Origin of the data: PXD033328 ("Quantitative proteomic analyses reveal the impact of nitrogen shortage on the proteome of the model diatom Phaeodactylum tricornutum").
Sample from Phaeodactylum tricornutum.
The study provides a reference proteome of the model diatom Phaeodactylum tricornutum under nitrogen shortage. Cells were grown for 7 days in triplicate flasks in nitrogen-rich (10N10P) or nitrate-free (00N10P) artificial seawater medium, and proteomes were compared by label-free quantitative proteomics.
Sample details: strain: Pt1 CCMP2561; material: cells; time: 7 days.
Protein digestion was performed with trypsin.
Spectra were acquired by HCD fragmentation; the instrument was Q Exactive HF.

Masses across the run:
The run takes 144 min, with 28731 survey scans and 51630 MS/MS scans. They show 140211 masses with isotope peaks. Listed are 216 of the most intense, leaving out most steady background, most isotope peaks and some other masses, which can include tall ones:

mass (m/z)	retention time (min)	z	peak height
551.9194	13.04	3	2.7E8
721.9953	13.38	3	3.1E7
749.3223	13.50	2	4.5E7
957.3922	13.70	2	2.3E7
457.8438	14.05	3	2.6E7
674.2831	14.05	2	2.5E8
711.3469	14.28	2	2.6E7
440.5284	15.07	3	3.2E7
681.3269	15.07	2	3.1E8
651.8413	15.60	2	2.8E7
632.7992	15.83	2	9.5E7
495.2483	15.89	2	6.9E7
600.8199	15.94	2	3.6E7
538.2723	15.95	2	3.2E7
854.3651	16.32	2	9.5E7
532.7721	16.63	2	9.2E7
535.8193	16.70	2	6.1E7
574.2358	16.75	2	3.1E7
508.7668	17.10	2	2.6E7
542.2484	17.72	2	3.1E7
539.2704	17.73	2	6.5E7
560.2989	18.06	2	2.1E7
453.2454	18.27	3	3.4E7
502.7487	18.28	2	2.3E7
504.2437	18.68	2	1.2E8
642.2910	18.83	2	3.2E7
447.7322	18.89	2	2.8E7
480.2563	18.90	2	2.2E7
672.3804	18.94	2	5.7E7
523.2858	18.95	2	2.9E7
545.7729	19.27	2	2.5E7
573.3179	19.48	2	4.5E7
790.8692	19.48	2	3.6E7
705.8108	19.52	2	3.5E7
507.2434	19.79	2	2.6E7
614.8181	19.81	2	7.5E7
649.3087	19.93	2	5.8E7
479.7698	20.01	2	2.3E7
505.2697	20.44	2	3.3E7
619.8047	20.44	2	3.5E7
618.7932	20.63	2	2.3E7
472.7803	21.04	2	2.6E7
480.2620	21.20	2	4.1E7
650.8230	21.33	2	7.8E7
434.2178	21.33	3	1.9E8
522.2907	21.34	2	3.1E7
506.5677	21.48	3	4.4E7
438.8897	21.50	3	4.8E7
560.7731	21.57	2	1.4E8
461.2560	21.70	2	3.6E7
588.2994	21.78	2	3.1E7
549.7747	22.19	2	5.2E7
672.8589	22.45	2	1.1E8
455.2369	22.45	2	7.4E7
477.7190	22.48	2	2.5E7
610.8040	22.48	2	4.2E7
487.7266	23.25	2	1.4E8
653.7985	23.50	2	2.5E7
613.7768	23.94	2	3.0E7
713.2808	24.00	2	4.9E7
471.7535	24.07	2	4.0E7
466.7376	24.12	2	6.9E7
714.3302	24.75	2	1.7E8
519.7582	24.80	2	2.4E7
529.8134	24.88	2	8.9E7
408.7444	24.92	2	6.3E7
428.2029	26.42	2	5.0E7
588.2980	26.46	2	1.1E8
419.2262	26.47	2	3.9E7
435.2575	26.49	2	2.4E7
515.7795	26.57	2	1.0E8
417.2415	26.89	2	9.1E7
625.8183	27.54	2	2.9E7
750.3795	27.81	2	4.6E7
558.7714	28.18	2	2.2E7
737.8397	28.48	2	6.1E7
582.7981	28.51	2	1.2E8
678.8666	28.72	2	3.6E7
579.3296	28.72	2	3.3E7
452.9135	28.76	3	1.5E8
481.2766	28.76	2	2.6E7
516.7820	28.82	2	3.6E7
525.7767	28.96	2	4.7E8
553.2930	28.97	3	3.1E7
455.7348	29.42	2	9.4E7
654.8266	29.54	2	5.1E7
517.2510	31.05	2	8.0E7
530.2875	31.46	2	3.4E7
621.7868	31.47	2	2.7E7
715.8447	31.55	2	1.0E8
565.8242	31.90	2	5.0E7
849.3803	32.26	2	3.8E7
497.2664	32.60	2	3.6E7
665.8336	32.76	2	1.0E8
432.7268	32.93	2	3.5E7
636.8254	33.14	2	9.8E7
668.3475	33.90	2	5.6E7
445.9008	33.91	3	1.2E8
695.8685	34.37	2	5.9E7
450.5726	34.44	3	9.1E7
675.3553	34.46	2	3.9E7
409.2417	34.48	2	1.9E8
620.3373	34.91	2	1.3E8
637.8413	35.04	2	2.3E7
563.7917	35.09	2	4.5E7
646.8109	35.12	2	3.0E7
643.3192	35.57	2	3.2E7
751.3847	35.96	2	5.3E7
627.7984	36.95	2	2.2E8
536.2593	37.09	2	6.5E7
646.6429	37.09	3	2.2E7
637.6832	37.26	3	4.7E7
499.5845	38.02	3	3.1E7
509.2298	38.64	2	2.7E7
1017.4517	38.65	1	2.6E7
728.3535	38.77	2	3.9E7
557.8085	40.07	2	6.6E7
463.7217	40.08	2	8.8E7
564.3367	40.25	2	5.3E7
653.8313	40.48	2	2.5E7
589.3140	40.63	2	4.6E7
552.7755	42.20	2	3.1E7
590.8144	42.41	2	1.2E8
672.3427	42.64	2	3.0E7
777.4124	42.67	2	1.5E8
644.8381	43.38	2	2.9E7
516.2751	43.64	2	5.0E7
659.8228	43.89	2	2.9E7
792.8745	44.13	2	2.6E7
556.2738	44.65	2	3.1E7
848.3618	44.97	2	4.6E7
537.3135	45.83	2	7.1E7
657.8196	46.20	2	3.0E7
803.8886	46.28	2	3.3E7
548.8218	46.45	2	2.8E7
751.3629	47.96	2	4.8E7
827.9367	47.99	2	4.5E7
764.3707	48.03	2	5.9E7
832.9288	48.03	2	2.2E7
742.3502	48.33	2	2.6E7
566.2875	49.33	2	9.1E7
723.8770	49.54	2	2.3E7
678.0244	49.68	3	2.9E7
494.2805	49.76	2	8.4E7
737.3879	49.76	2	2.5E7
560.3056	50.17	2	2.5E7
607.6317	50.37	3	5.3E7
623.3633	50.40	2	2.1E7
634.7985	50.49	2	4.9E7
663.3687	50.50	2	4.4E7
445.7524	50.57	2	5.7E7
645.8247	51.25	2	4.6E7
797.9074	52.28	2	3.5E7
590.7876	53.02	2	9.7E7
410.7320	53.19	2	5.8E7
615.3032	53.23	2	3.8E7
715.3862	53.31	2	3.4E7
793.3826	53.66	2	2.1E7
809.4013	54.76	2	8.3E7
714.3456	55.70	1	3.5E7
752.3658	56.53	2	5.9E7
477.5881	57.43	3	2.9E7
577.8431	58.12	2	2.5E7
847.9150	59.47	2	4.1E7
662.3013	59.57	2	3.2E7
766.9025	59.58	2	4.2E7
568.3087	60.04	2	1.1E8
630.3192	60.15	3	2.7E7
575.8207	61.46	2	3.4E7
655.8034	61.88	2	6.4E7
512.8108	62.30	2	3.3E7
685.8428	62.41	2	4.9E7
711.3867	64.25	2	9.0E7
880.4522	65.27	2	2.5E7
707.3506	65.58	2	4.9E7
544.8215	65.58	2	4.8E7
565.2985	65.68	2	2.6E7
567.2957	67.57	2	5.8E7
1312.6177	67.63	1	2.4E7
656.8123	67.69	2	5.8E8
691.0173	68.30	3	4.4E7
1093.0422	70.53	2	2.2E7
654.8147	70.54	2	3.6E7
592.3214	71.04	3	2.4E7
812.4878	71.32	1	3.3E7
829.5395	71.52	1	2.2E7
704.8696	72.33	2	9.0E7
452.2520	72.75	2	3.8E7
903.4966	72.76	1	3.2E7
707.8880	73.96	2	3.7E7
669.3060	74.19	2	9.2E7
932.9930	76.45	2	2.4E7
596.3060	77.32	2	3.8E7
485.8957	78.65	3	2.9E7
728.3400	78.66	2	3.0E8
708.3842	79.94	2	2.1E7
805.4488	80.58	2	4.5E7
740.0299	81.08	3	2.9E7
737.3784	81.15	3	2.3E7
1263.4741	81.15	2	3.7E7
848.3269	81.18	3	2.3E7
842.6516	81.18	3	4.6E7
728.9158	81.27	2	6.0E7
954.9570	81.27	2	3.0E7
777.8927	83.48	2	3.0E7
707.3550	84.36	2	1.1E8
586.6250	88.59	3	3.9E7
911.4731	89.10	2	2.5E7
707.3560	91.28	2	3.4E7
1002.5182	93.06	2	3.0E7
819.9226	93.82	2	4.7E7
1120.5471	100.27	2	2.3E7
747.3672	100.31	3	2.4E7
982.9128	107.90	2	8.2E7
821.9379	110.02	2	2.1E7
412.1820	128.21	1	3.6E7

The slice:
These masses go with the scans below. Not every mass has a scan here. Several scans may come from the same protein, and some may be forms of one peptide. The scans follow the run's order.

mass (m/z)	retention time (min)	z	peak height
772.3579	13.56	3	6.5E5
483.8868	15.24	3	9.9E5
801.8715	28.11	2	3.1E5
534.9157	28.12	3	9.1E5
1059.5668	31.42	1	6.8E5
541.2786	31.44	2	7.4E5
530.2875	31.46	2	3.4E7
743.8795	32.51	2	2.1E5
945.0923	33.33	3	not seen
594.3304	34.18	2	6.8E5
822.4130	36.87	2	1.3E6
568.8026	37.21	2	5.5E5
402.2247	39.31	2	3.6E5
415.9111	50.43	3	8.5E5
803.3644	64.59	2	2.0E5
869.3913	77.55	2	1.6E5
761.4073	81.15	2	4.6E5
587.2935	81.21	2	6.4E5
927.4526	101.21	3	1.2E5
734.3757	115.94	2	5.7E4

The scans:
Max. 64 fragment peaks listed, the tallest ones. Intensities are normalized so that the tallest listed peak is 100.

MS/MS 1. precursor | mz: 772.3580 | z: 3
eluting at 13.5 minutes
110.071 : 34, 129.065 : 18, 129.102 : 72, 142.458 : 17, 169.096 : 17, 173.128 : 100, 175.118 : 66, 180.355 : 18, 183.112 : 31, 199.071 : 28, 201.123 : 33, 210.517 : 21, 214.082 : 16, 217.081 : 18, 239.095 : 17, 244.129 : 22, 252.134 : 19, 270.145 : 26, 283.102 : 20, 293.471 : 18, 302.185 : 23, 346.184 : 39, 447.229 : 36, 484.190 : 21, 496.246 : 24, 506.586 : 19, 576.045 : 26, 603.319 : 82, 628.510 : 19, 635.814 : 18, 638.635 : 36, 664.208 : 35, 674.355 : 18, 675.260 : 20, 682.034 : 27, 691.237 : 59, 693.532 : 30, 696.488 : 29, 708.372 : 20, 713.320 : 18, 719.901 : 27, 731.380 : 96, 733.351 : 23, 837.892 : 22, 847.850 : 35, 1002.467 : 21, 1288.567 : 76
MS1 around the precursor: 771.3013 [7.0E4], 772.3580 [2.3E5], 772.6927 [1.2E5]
Assignments: [(110.071, "imm(H)"), (129.065, "internal GA"), (173.128, "a(2)"), (175.118, "y(1)"), (183.112, "b(2)-H2O"), (201.123, "b(2)"), (270.145, "b(3)-H2O"), (346.184, "y(3)"), (447.229, "y(4)"), (603.319, "y(6)"), (674.355, "y(7)"), (713.320, "y(14)++"), (731.380, "y(8)"), (1288.567, "y(13)")]
Proposed peptide: LSSSGSTGVNHGQENEGAGVTGNR
Probability: 0.90
Alternative assignments: nothing close

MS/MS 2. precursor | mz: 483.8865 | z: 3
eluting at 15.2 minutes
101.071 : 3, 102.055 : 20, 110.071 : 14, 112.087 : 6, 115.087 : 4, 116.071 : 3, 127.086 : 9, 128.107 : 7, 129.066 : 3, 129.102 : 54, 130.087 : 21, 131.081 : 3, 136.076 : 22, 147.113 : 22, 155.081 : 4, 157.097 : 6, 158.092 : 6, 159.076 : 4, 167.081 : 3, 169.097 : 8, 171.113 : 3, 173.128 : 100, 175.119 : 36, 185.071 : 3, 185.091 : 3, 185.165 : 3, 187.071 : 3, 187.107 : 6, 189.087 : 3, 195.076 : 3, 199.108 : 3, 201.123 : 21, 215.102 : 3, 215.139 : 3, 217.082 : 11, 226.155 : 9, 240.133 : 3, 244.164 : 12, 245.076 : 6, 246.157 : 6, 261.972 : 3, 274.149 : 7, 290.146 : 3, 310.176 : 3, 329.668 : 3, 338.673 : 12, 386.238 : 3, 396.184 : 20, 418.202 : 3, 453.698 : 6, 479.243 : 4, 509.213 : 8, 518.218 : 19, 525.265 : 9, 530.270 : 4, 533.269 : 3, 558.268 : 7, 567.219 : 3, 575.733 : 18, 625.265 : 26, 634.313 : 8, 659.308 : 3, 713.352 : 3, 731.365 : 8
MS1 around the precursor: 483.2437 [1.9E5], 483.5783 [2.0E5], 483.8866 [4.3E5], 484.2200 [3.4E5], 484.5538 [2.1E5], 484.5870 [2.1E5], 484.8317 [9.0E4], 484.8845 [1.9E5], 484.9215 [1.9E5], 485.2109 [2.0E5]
Assignments: [(102.055, "imm(E)"), (112.087, "imm(R-NH3)"), (158.092, "y(1)-NH3"), (173.128, "a(2)"), (175.119, "y(1)"), (187.107, "internal VD-CO"), (201.123, "b(2)"), (215.102, "internal VD"), (217.082, "internal DE-CO"), (245.076, "internal DE"), (274.149, "y(4)++"), (290.146, "y(2)"), (329.668, "y(5)-H2O++"), (338.673, "y(5)++"), (396.184, "y(6)++"), (453.698, "y(7)++"), (509.213, "y(8)-H2O++"), (518.218, "y(8)++"), (530.270, "y(4)-NH3"), (567.219, "y(9)-NH3++"), (575.733, "y(9)++"), (625.265, "y(10)++"), (659.308, "y(5)-NH3")]
Proposed peptide: SLVDEDDETRDR
Probability: 0.99
Alternative assignments: nothing close

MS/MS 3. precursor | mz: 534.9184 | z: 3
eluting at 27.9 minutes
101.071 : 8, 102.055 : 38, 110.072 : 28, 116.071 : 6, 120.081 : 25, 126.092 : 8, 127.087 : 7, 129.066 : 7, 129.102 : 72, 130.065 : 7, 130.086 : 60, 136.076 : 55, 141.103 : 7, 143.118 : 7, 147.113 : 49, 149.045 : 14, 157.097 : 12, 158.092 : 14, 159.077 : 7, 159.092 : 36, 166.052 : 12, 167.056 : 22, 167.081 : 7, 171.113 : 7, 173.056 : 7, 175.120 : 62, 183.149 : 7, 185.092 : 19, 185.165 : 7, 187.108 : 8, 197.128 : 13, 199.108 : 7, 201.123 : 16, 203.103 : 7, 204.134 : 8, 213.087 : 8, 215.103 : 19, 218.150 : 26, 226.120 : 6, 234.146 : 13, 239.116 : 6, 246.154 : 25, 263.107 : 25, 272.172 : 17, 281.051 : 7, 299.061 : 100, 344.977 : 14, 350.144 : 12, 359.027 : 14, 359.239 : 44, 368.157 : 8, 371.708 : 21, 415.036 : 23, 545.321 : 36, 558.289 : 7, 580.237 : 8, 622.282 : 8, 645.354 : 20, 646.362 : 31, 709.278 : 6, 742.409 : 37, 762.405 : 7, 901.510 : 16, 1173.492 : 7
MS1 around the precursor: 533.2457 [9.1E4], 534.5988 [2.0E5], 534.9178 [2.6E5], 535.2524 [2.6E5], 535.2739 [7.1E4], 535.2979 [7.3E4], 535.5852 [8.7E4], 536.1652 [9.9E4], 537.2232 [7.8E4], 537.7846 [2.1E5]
Assignments: [(102.055, "a(1)"), (110.072, "imm(H)"), (158.092, "y(1)-NH3"), (159.092, "imm(W)"), (175.120, "y(1)"), (203.103, "a(2)"), (213.087, "b(2)-H2O"), (246.154, "y(2)"), (350.144, "b(3)-H2O"), (359.239, "y(3)"), (368.157, "b(3)"), (545.321, "y(4)"), (580.237, "b(5)-H2O"), (646.362, "y(5)"), (709.278, "b(6)-H2O")]
Proposed peptide: ETHTEETETWIAR
Probability: 0.99
Alternative assignments: nothing close

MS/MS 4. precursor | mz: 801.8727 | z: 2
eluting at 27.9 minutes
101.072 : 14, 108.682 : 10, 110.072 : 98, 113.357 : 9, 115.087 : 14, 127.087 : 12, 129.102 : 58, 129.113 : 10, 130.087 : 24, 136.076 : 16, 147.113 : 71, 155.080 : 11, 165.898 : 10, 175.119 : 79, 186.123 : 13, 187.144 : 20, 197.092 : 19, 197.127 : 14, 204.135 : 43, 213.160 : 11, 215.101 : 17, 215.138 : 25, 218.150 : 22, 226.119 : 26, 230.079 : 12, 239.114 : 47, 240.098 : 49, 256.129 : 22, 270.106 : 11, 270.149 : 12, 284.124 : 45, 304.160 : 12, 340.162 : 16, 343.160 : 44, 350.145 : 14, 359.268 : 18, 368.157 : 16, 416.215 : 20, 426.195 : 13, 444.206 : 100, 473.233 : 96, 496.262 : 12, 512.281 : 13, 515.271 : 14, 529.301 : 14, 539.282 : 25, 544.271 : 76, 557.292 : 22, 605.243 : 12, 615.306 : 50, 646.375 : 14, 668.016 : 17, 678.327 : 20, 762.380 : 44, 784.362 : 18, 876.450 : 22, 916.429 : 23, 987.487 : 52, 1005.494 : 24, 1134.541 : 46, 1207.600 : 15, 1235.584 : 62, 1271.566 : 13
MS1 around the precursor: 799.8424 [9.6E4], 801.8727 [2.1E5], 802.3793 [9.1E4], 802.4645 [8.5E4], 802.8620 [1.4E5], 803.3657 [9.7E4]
The same neutral mass as scan 3, at another charge and at about the same time. Shared peaks include that scan's b(3), y(1) and y(5).
Assignments: [(110.072, "imm(H)"), (129.113, "imm(R)"), (175.119, "y(1)"), (340.162, "a(3)"), (350.145, "b(3)-H2O"), (368.157, "b(3)"), (646.375, "y(5)"), (678.327, "y(11)-NH3++"), (876.450, "y(7)"), (987.487, "y(8)-H2O"), (1005.494, "y(8)"), (1134.541, "y(9)"), (1235.584, "y(10)")]
Proposed peptide: ETHTEETETWIAR
Probability: 0.99
Alternative assignments: nothing close

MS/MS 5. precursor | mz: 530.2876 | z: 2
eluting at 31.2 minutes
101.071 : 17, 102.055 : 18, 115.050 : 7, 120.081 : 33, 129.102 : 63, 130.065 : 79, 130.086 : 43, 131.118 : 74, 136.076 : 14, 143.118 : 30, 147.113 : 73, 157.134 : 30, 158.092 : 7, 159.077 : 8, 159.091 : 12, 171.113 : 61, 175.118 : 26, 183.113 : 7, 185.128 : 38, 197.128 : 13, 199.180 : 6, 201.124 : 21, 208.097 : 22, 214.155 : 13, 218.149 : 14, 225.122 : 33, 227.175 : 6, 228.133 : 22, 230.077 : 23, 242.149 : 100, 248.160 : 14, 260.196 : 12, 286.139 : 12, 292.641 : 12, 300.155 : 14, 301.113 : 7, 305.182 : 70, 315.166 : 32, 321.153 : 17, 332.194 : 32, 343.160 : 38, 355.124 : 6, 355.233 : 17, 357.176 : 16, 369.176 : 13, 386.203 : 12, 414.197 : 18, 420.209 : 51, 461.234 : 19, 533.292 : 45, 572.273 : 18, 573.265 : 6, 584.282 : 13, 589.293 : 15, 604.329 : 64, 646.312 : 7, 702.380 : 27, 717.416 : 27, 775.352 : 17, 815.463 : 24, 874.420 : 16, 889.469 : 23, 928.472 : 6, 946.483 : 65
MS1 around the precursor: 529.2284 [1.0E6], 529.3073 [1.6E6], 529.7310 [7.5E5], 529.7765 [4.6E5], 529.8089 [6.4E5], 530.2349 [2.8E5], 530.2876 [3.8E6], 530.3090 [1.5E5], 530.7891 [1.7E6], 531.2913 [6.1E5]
Assignments: [(129.102, "y(1)-H2O"), (130.086, "y(1)-NH3"), (143.118, "a(2)"), (147.113, "y(1)"), (171.113, "b(2)"), (228.133, "b(3)"), (230.077, "internal GGD"), (248.160, "y(2)"), (286.139, "internal GDI"), (300.155, "internal DIA"), (305.182, "y(3)"), (315.166, "a(4)"), (343.160, "b(4)"), (357.176, "internal GDIA"), (420.209, "y(4)"), (533.292, "y(5)"), (604.329, "y(6)"), (717.416, "y(7)"), (889.469, "y(9)"), (928.472, "y(10)-H2O"), (946.483, "y(10)")]
Proposed peptide: LGGDIALDGTK
Probability: 0.99
Alternative assignments: nothing close

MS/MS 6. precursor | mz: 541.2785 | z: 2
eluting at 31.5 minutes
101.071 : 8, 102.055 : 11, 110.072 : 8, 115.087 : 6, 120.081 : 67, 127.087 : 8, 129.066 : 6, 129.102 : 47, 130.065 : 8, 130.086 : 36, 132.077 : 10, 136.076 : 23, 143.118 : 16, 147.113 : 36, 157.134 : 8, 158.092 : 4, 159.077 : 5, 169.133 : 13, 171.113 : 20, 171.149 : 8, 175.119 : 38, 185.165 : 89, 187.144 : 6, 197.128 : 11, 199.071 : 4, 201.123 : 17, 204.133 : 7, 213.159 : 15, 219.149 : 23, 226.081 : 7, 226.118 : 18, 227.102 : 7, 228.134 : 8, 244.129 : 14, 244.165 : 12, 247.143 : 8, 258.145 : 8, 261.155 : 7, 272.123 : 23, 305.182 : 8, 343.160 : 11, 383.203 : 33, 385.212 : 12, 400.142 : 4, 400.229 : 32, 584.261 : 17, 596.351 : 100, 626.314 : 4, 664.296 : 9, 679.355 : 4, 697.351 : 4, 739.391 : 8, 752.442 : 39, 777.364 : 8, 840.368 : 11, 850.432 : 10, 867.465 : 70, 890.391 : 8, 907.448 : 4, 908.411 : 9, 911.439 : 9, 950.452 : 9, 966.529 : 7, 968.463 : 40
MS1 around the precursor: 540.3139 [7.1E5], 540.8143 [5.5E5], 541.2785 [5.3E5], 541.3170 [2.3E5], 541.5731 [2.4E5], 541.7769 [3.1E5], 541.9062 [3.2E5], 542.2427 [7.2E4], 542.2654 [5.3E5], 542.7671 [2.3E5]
Relative to scan 5, this peptide measures about 21.98 Da heavier. Shared peaks include that scan's b(2), b(3), b(4), y(1) and y(3). Moved by the same mass: that scan's y(6) to 626.314, y(7) to 739.391, y(9) to 911.439, y(10) to 968.463.
Assignments: [(129.102, "y(1)-H2O"), (130.086, "y(1)-NH3"), (143.118, "a(2)"), (147.113, "y(1)"), (171.113, "b(2)"), (228.134, "b(3)"), (305.182, "y(3)"), (343.160, "b(4)"), (626.314, "y(6)"), (739.391, "y(7)"), (911.439, "y(9)"), (950.452, "y(10)-H2O"), (968.463, "y(10)")]
Proposed peptide: LGGDIALDGTK with a sodium ion in place of a proton (+21.982 Da) (unlocalised)
Probability: 0.90
Alternative assignments: nothing close

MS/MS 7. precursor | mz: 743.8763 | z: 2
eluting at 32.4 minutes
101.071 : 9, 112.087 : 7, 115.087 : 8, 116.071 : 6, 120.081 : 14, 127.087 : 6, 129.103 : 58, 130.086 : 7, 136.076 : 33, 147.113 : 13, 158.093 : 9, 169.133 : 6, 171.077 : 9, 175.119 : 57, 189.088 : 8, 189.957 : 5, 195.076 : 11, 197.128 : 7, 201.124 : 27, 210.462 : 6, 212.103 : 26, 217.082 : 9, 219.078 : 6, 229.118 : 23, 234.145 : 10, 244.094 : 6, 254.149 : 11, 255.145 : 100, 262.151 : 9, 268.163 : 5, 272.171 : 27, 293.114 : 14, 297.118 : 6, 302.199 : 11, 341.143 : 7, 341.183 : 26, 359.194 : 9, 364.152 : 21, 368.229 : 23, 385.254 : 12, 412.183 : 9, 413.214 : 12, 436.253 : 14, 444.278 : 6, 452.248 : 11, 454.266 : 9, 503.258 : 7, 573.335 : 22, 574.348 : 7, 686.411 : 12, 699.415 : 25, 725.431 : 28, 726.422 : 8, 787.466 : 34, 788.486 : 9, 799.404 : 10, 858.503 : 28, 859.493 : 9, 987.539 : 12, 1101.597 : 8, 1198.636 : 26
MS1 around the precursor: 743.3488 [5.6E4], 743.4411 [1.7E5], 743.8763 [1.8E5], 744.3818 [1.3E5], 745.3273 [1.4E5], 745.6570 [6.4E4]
Assignments: [(112.087, "imm(R-NH3)"), (158.093, "y(1)-NH3"), (175.119, "y(1)"), (341.143, "internal PNE"), (368.229, "y(3)-NH3"), (385.254, "y(3)"), (412.183, "internal PNEA"), (573.335, "y(5)"), (686.411, "y(6)"), (787.466, "y(7)"), (858.503, "y(8)"), (987.539, "y(9)"), (1101.597, "y(10)"), (1198.636, "y(11)")]
Proposed peptide: SSNPNEATLSTPLR
Probability: 0.99
Alternative assignments: nothing close

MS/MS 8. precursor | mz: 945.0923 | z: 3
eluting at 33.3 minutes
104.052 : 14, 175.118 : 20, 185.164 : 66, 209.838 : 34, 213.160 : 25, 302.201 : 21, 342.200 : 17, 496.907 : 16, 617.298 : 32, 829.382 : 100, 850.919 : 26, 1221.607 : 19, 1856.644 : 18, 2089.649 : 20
Assignments: [(104.052, "imm(M)"), (175.118, "y(1)"), (185.164, "a(2)"), (213.160, "b(2)"), (342.200, "b(3)"), (617.298, "y(5)"), (829.382, "y(7)")]
Proposed peptide: LVELQEAHSQAM(+15.99)EASSGSMPDQEANR at M+2
Probability: 0.30
Alternative assignments: LVELQEAHSQAMEASSGSM(+15.99)PDQEANR at M+2, 0.25
The site of the modification is ambiguous.

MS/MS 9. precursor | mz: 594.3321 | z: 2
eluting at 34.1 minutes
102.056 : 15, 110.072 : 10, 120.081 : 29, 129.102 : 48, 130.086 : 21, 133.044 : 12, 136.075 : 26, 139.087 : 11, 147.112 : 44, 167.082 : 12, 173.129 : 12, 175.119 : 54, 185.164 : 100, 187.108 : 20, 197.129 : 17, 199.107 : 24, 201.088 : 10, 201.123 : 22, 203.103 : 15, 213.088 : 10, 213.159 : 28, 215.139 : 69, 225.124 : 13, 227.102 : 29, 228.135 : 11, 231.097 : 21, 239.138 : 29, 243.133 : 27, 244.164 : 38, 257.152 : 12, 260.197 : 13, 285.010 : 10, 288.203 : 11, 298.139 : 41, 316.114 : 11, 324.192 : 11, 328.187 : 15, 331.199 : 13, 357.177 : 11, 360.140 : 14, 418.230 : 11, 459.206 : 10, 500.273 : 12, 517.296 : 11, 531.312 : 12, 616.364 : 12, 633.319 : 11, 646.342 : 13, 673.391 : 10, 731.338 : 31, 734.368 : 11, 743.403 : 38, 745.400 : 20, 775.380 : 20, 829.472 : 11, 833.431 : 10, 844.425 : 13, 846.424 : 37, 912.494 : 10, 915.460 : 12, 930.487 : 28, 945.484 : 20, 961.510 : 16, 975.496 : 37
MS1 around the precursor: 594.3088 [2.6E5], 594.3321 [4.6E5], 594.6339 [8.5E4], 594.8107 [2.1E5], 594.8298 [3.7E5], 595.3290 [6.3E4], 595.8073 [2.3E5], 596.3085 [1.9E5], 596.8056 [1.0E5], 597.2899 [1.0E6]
Assignments: [(102.056, "imm(E)"), (129.102, "y(1)-H2O"), (130.086, "y(1)-NH3"), (147.112, "y(1)"), (185.164, "a(2)"), (213.159, "b(2)"), (260.197, "y(2)"), (357.177, "internal EVQ"), (360.140, "internal TEE"), (459.206, "internal VTEE"), (500.273, "y(4)-NH3"), (517.296, "y(4)"), (616.364, "y(5)"), (745.400, "y(6)"), (975.496, "y(8)")]
Proposed peptide: IVTEEVQELK
Probability: 0.99
Alternative assignments: nothing close

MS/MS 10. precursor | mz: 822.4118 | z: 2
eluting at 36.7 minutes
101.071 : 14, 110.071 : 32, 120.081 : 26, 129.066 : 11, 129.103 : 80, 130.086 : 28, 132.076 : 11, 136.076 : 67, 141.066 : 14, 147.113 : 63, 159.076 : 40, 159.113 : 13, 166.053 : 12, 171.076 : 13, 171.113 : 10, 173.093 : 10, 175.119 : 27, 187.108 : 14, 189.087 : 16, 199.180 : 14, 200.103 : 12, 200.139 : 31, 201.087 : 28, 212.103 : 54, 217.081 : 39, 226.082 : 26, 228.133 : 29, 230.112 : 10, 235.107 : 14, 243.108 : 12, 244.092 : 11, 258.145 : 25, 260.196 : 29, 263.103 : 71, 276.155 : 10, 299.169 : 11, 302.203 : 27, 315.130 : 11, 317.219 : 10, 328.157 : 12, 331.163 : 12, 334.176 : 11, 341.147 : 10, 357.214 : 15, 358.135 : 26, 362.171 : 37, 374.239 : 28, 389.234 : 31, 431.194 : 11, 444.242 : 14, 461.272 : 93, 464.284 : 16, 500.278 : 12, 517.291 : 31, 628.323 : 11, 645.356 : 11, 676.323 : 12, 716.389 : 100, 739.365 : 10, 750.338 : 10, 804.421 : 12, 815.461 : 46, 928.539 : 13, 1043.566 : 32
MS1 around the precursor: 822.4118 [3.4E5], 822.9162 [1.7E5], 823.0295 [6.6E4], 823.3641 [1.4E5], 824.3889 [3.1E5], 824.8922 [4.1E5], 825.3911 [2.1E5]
Assignments: [(101.071, "imm(Q)"), (129.103, "y(1)-H2O"), (130.086, "y(1)-NH3"), (141.066, "b(2)-H2O"), (147.113, "y(1)"), (159.076, "b(2)"), (212.103, "b(3)-H2O"), (230.112, "b(3)"), (258.145, "y(2)-H2O"), (276.155, "y(2)"), (299.169, "internal VAQ"), (315.130, "internal AEN"), (328.157, "internal AQQ"), (341.147, "b(4)-H2O"), (358.135, "internal NQD"), (389.234, "y(3)"), (500.278, "y(4)-NH3"), (517.291, "y(4)"), (628.323, "y(5)-NH3"), (645.356, "y(5)"), (716.389, "y(6)"), (815.461, "y(7)"), (928.539, "y(8)"), (1043.566, "y(9)")]
Proposed peptide: ASAENQDLVAQQLEK
Probability: 0.99
Alternative assignments: nothing close

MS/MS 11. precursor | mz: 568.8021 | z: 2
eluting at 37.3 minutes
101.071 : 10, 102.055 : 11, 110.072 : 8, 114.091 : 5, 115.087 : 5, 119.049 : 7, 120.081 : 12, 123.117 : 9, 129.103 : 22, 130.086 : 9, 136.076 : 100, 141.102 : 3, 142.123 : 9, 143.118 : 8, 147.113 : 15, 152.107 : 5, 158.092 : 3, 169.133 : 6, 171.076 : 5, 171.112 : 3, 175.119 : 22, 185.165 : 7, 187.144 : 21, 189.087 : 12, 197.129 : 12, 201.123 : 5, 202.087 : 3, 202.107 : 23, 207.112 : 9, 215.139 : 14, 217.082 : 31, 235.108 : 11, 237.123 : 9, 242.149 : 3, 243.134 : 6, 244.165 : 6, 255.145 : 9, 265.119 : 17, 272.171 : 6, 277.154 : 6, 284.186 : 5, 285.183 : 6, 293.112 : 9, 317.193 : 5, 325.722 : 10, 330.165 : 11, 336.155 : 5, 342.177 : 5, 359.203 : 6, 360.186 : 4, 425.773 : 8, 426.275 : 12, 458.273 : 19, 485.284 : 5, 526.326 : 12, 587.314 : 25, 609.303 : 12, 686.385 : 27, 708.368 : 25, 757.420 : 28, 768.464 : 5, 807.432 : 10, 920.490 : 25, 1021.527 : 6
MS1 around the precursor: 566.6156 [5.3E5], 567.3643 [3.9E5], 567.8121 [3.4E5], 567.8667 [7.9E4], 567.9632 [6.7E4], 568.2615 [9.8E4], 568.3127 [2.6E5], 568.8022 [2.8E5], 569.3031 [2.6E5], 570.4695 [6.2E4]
Assignments: [(102.055, "imm(E)"), (136.076, "imm(Y)"), (158.092, "y(1)-NH3"), (175.119, "y(1)"), (189.087, "a(2)"), (217.082, "b(2)"), (317.193, "y(3)"), (330.165, "b(3)"), (609.303, "y(5)"), (708.368, "y(6)"), (807.432, "y(7)")]
Proposed peptide: SELVVYEAAR
Probability: 0.99
Alternative assignments: nothing close
Another precursor seems to contribute: LTYAVEVSPR, charge 2, m/z 567.81; its peaks: b(2) 215.139, y(2) 272.171, y(3) 359.203, y(4) 458.273, y(5) 587.314, y(6) 686.385, y(7) 757.420, y(8) 920.490, y(9) 1021.527

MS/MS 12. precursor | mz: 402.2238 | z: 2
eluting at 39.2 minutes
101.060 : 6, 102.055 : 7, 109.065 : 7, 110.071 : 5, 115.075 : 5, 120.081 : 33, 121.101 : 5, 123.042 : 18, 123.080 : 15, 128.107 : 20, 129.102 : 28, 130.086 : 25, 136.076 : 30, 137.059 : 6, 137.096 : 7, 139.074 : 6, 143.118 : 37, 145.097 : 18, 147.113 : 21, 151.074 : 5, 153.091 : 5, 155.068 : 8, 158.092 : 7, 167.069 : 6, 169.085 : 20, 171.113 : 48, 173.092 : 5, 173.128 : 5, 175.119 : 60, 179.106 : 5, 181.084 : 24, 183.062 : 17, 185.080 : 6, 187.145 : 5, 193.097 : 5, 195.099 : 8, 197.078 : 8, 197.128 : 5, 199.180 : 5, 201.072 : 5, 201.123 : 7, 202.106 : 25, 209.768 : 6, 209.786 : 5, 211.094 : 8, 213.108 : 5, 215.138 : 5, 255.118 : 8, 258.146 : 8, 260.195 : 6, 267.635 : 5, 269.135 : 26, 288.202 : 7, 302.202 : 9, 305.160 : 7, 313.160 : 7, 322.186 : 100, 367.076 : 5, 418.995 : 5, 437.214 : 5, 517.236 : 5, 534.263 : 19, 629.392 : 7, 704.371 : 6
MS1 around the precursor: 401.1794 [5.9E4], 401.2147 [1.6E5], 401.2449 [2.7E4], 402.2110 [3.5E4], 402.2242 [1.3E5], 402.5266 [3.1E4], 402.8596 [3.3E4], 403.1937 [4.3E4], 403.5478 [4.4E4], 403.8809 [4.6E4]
Assignments: [(120.081, "imm(F)"), (143.118, "a(2)"), (158.092, "y(1)-NH3"), (171.113, "b(2)"), (175.119, "y(1)"), (267.635, "y(4)++"), (305.160, "y(2)-NH3"), (322.186, "y(2)"), (437.214, "y(3)"), (517.236, "y(4)-NH3"), (534.263, "y(4)"), (704.371, "y(6)")]
Proposed peptide: VAVPDFR
Probability: 0.99
Alternative assignments: nothing close

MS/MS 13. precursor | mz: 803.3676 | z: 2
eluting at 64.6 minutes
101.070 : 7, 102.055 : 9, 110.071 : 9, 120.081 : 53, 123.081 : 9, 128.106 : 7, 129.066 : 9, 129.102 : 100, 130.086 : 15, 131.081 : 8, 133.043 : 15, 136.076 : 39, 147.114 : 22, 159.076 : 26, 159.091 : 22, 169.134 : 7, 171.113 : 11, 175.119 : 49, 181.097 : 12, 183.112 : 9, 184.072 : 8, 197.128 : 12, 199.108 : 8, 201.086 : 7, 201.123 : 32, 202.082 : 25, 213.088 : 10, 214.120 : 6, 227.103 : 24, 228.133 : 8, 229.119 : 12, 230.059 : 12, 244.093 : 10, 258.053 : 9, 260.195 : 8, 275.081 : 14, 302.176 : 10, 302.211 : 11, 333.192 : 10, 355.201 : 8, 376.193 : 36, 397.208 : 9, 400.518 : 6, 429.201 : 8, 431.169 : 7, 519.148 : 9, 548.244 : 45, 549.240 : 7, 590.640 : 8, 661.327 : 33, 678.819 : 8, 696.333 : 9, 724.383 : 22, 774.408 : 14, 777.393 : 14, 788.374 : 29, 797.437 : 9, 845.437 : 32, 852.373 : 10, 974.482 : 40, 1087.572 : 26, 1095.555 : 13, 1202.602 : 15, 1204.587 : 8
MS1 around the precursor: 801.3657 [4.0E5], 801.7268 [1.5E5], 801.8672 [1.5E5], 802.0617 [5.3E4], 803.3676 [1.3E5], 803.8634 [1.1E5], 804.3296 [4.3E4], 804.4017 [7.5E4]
Assignments: [(102.055, "imm(E)"), (133.043, "a(1)"), (175.119, "y(1)"), (258.053, "b(2)-NH3"), (275.081, "b(2)"), (376.193, "y(3)"), (429.201, "internal DLEA"), (519.148, "b(4)"), (548.244, "y(5)"), (661.327, "y(6)"), (774.408, "y(7)"), (845.437, "y(8)"), (974.482, "y(9)"), (1087.572, "y(10)"), (1202.602, "y(11)")]
Proposed peptide: C(+57.02)NEDLEALIGDSNR
Probability: 0.90
Alternative assignments: nothing close

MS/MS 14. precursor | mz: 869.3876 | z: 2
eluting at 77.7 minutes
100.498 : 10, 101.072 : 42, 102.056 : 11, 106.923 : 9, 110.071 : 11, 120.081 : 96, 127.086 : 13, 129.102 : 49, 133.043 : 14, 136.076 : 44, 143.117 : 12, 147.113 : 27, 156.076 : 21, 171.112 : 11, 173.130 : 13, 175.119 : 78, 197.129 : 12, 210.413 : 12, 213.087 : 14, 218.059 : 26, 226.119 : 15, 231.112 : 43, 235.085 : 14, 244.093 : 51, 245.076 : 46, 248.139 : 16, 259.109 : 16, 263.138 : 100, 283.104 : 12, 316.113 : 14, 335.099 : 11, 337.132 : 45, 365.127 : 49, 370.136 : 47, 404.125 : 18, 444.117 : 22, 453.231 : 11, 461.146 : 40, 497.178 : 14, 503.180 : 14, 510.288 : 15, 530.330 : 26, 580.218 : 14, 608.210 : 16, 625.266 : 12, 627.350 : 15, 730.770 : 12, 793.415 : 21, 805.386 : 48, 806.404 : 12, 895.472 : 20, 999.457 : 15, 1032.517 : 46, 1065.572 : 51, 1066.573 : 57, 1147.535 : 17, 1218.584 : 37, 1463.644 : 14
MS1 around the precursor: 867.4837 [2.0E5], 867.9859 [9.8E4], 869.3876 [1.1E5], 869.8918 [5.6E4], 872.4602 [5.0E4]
Assignments: [(101.072, "a(1)"), (102.056, "imm(E)"), (120.081, "imm(F)"), (133.043, "imm(C(cam))"), (175.119, "y(1)"), (248.139, "a(2)"), (259.109, "b(2)-NH3"), (316.113, "internal DEA"), (503.180, "b(4)-NH3"), (530.330, "y(4)"), (627.350, "y(5)-H2O"), (805.386, "y(6)"), (1032.517, "y(8)"), (1147.535, "y(9)"), (1218.584, "y(10)")]
Proposed peptide: QFDEADNIC(+57.02)DELLR
Probability: 0.90
Alternative assignments: nothing close

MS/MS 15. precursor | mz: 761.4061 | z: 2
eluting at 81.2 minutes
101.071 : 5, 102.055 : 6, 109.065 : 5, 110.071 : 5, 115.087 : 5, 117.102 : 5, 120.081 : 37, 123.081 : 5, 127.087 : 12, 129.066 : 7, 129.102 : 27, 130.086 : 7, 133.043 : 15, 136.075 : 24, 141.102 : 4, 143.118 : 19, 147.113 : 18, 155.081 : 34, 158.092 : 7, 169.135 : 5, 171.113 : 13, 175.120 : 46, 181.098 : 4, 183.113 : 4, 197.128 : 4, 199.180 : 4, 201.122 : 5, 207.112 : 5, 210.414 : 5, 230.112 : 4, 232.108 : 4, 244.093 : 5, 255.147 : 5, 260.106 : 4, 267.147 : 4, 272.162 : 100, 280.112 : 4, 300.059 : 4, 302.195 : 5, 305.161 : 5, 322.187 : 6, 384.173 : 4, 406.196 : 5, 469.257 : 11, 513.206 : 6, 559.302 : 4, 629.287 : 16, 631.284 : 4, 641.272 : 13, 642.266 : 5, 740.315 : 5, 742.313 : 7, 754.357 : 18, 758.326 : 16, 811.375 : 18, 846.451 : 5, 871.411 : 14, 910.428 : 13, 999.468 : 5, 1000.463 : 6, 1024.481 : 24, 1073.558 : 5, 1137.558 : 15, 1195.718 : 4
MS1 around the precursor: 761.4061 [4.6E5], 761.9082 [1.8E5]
Assignments: [(101.071, "imm(Q)"), (102.055, "imm(E)"), (110.071, "imm(H)"), (183.113, "b(2)-CH4SO"), (272.162, "y(3)"), (384.173, "b(3)"), (406.196, "b(7)++"), (513.206, "b(4)"), (641.272, "b(5)"), (754.357, "b(6)"), (811.375, "b(7)"), (846.451, "b(8)-CH4SO"), (910.428, "b(8)"), (1024.481, "b(9)"), (1137.558, "b(10)")]
Proposed peptide: M(+15.99)VHEQLGVNILPGV
Probability: 0.99
Alternative assignments: nothing close

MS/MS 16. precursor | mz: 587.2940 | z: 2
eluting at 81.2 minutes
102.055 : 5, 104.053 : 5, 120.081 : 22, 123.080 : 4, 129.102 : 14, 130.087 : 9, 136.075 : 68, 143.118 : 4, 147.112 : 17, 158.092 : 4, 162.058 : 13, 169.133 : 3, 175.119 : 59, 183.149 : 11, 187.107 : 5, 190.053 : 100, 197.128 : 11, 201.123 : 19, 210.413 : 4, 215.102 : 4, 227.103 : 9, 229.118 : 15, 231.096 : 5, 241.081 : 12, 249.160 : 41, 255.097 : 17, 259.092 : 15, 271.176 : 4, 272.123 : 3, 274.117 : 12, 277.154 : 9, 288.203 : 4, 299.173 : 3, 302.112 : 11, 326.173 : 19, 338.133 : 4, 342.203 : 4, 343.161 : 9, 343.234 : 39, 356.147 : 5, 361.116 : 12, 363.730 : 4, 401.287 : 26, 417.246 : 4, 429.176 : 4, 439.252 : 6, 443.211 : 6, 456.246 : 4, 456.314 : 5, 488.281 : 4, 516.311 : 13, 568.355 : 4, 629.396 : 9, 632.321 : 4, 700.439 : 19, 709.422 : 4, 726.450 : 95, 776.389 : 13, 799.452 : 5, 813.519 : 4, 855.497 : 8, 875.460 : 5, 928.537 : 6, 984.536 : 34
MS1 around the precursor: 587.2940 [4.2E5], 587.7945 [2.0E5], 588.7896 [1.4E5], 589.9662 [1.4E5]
Assignments: [(102.055, "imm(E)"), (104.053, "imm(M)"), (158.092, "y(1)-NH3"), (162.058, "a(1)"), (175.119, "y(1)"), (190.053, "b(1)"), (201.123, "internal LD-CO"), (227.103, "internal EP"), (229.118, "internal LD"), (231.096, "internal EE-CO"), (241.081, "internal EE-H2O"), (255.097, "b(2)-CH4SO"), (259.092, "internal EE"), (271.176, "y(2)-NH3"), (288.203, "y(2)"), (326.173, "internal PLD"), (338.133, "internal EEP-H2O"), (342.203, "internal LDL"), (356.147, "internal EEP"), (363.730, "y(6)++"), (401.287, "y(3)"), (439.252, "internal PLDL"), (516.311, "y(4)"), (629.396, "y(5)"), (709.422, "y(6)-NH3"), (726.450, "y(6)"), (855.497, "y(7)"), (984.536, "y(8)")]
Proposed peptide: (+42.01)-M(+15.99)EEPLDLIR
Probability: 0.99
Alternative assignments: nothing close

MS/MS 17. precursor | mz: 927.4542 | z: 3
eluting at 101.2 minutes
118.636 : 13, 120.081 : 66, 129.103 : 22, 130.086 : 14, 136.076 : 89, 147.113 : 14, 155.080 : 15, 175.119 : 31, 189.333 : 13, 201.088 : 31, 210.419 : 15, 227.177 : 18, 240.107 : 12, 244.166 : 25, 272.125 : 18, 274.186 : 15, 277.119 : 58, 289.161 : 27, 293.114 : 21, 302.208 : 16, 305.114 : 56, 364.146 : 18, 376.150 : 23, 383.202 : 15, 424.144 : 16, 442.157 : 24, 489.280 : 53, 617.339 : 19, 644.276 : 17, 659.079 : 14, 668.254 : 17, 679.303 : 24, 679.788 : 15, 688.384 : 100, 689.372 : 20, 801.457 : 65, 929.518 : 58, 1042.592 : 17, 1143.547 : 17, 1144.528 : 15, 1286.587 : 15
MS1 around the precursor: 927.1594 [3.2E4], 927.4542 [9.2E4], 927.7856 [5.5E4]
Assignments: [(136.076, "imm(Y)"), (175.119, "y(1)"), (201.088, "internal EA"), (227.177, "b(2)"), (274.186, "y(2)"), (293.114, "internal YE"), (489.280, "y(4)"), (617.339, "y(5)"), (688.384, "y(6)"), (801.457, "y(7)"), (929.518, "y(8)"), (1042.592, "y(9)")]
Proposed peptide: ILAQEADM(+15.99)DEATAYEALQLAQSQVR
Probability: 0.90
Alternative assignments: nothing close

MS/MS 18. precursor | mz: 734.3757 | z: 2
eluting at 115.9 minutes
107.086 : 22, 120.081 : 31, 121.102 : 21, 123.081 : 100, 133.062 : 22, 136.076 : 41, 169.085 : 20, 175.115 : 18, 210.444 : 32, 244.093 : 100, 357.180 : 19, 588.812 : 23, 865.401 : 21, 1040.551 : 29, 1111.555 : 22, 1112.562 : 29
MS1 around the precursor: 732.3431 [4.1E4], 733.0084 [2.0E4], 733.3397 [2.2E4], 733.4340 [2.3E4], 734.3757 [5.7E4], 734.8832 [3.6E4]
Assignments: [(120.081, "imm(F)"), (244.093, "b(2)"), (357.180, "b(3)"), (1040.551, "y(8)")]
Proposed peptide: DQIAEIFFESIR
Probability: 0.90
Alternative assignments: nothing close

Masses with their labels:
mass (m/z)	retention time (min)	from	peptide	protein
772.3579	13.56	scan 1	LSSSGSTGVNHGQENEGAGVTGNR	Uncharacterized protein (A0A8J9X614)
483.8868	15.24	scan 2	SLVDEDDETRDR	COPgamma
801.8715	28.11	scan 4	ETHTEETETWIAR	Uncharacterized protein (B7FTS5)
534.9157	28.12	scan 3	ETHTEETETWIAR	Uncharacterized protein (B7FTS5)
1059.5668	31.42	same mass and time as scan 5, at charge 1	LGGDIALDGTK	FCPB
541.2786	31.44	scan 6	LGGDIALDGTK plus a sodium ion in place of a proton (+21.982 Da), site not determined	FCPB
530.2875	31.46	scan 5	LGGDIALDGTK	FCPB
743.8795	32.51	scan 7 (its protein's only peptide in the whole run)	SSNPNEATLSTPLR	Exocyst complex component Sec8 (A0A8J9SYZ9) (rests on one peptide)
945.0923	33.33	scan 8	LVELQEAHSQAM(+15.99)EASSGSMPDQEANR at M+2 (only a guess)	Uncharacterized protein (B7FTS5), if the peptide is right
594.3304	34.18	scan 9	IVTEEVQELK	Uncharacterized protein (A0A8J9X614)
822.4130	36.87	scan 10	ASAENQDLVAQQLEK	Uncharacterized protein (B7FTS5)
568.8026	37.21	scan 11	SELVVYEAAR	COPgamma
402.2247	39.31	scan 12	VAVPDFR	COPgamma
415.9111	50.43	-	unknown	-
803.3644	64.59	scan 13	C(+57.02)NEDLEALIGDSNR	COPgamma
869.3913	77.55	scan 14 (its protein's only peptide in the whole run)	QFDEADNIC(+57.02)DELLR	Uncharacterized protein (A0A8J9RZE1) (rests on one peptide)
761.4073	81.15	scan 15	M(+15.99)VHEQLGVNILPGV	FCPB
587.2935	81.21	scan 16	(+42.01)-M(+15.99)EEPLDLIR	Sm domain-containing protein (B7GDI5)
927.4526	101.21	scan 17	ILAQEADM(+15.99)DEATAYEALQLAQSQVR	Uncharacterized protein (B7FTS5)
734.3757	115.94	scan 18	DQIAEIFFESIR	Actin (A0A8J9T465)

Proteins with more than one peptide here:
- Scans 1 and 9: 2 peptides of Uncharacterized protein (PTTT1_LOCUS37277, A0A8J9X614). These scans cover residues 49-72 and 82-91 of its 185 residues.
- Scans 2, 11, 12 and 13: 4 peptides of Coatomer subunit gamma (COPgamma, B5Y4T4). These scans cover residues 290-299, 352-365, 543-554 and 800-806 of its 910 residues.
- Scans 3, 4, 10 and 17: 3 peptides of Uncharacterized protein (PHATRDRAFT_44343, B7FTS5). These scans cover residues 16-55 and 99-111 of its 386 residues. Scan 8 may belong here too.
- Scans 5, 6 and 15: 2 peptides of Fucoxanthin-chlorophyll a-c binding protein B, chloroplastic (FCPB, Q08585). These scans cover residues 90-100 and 185-198 of its 198 residues.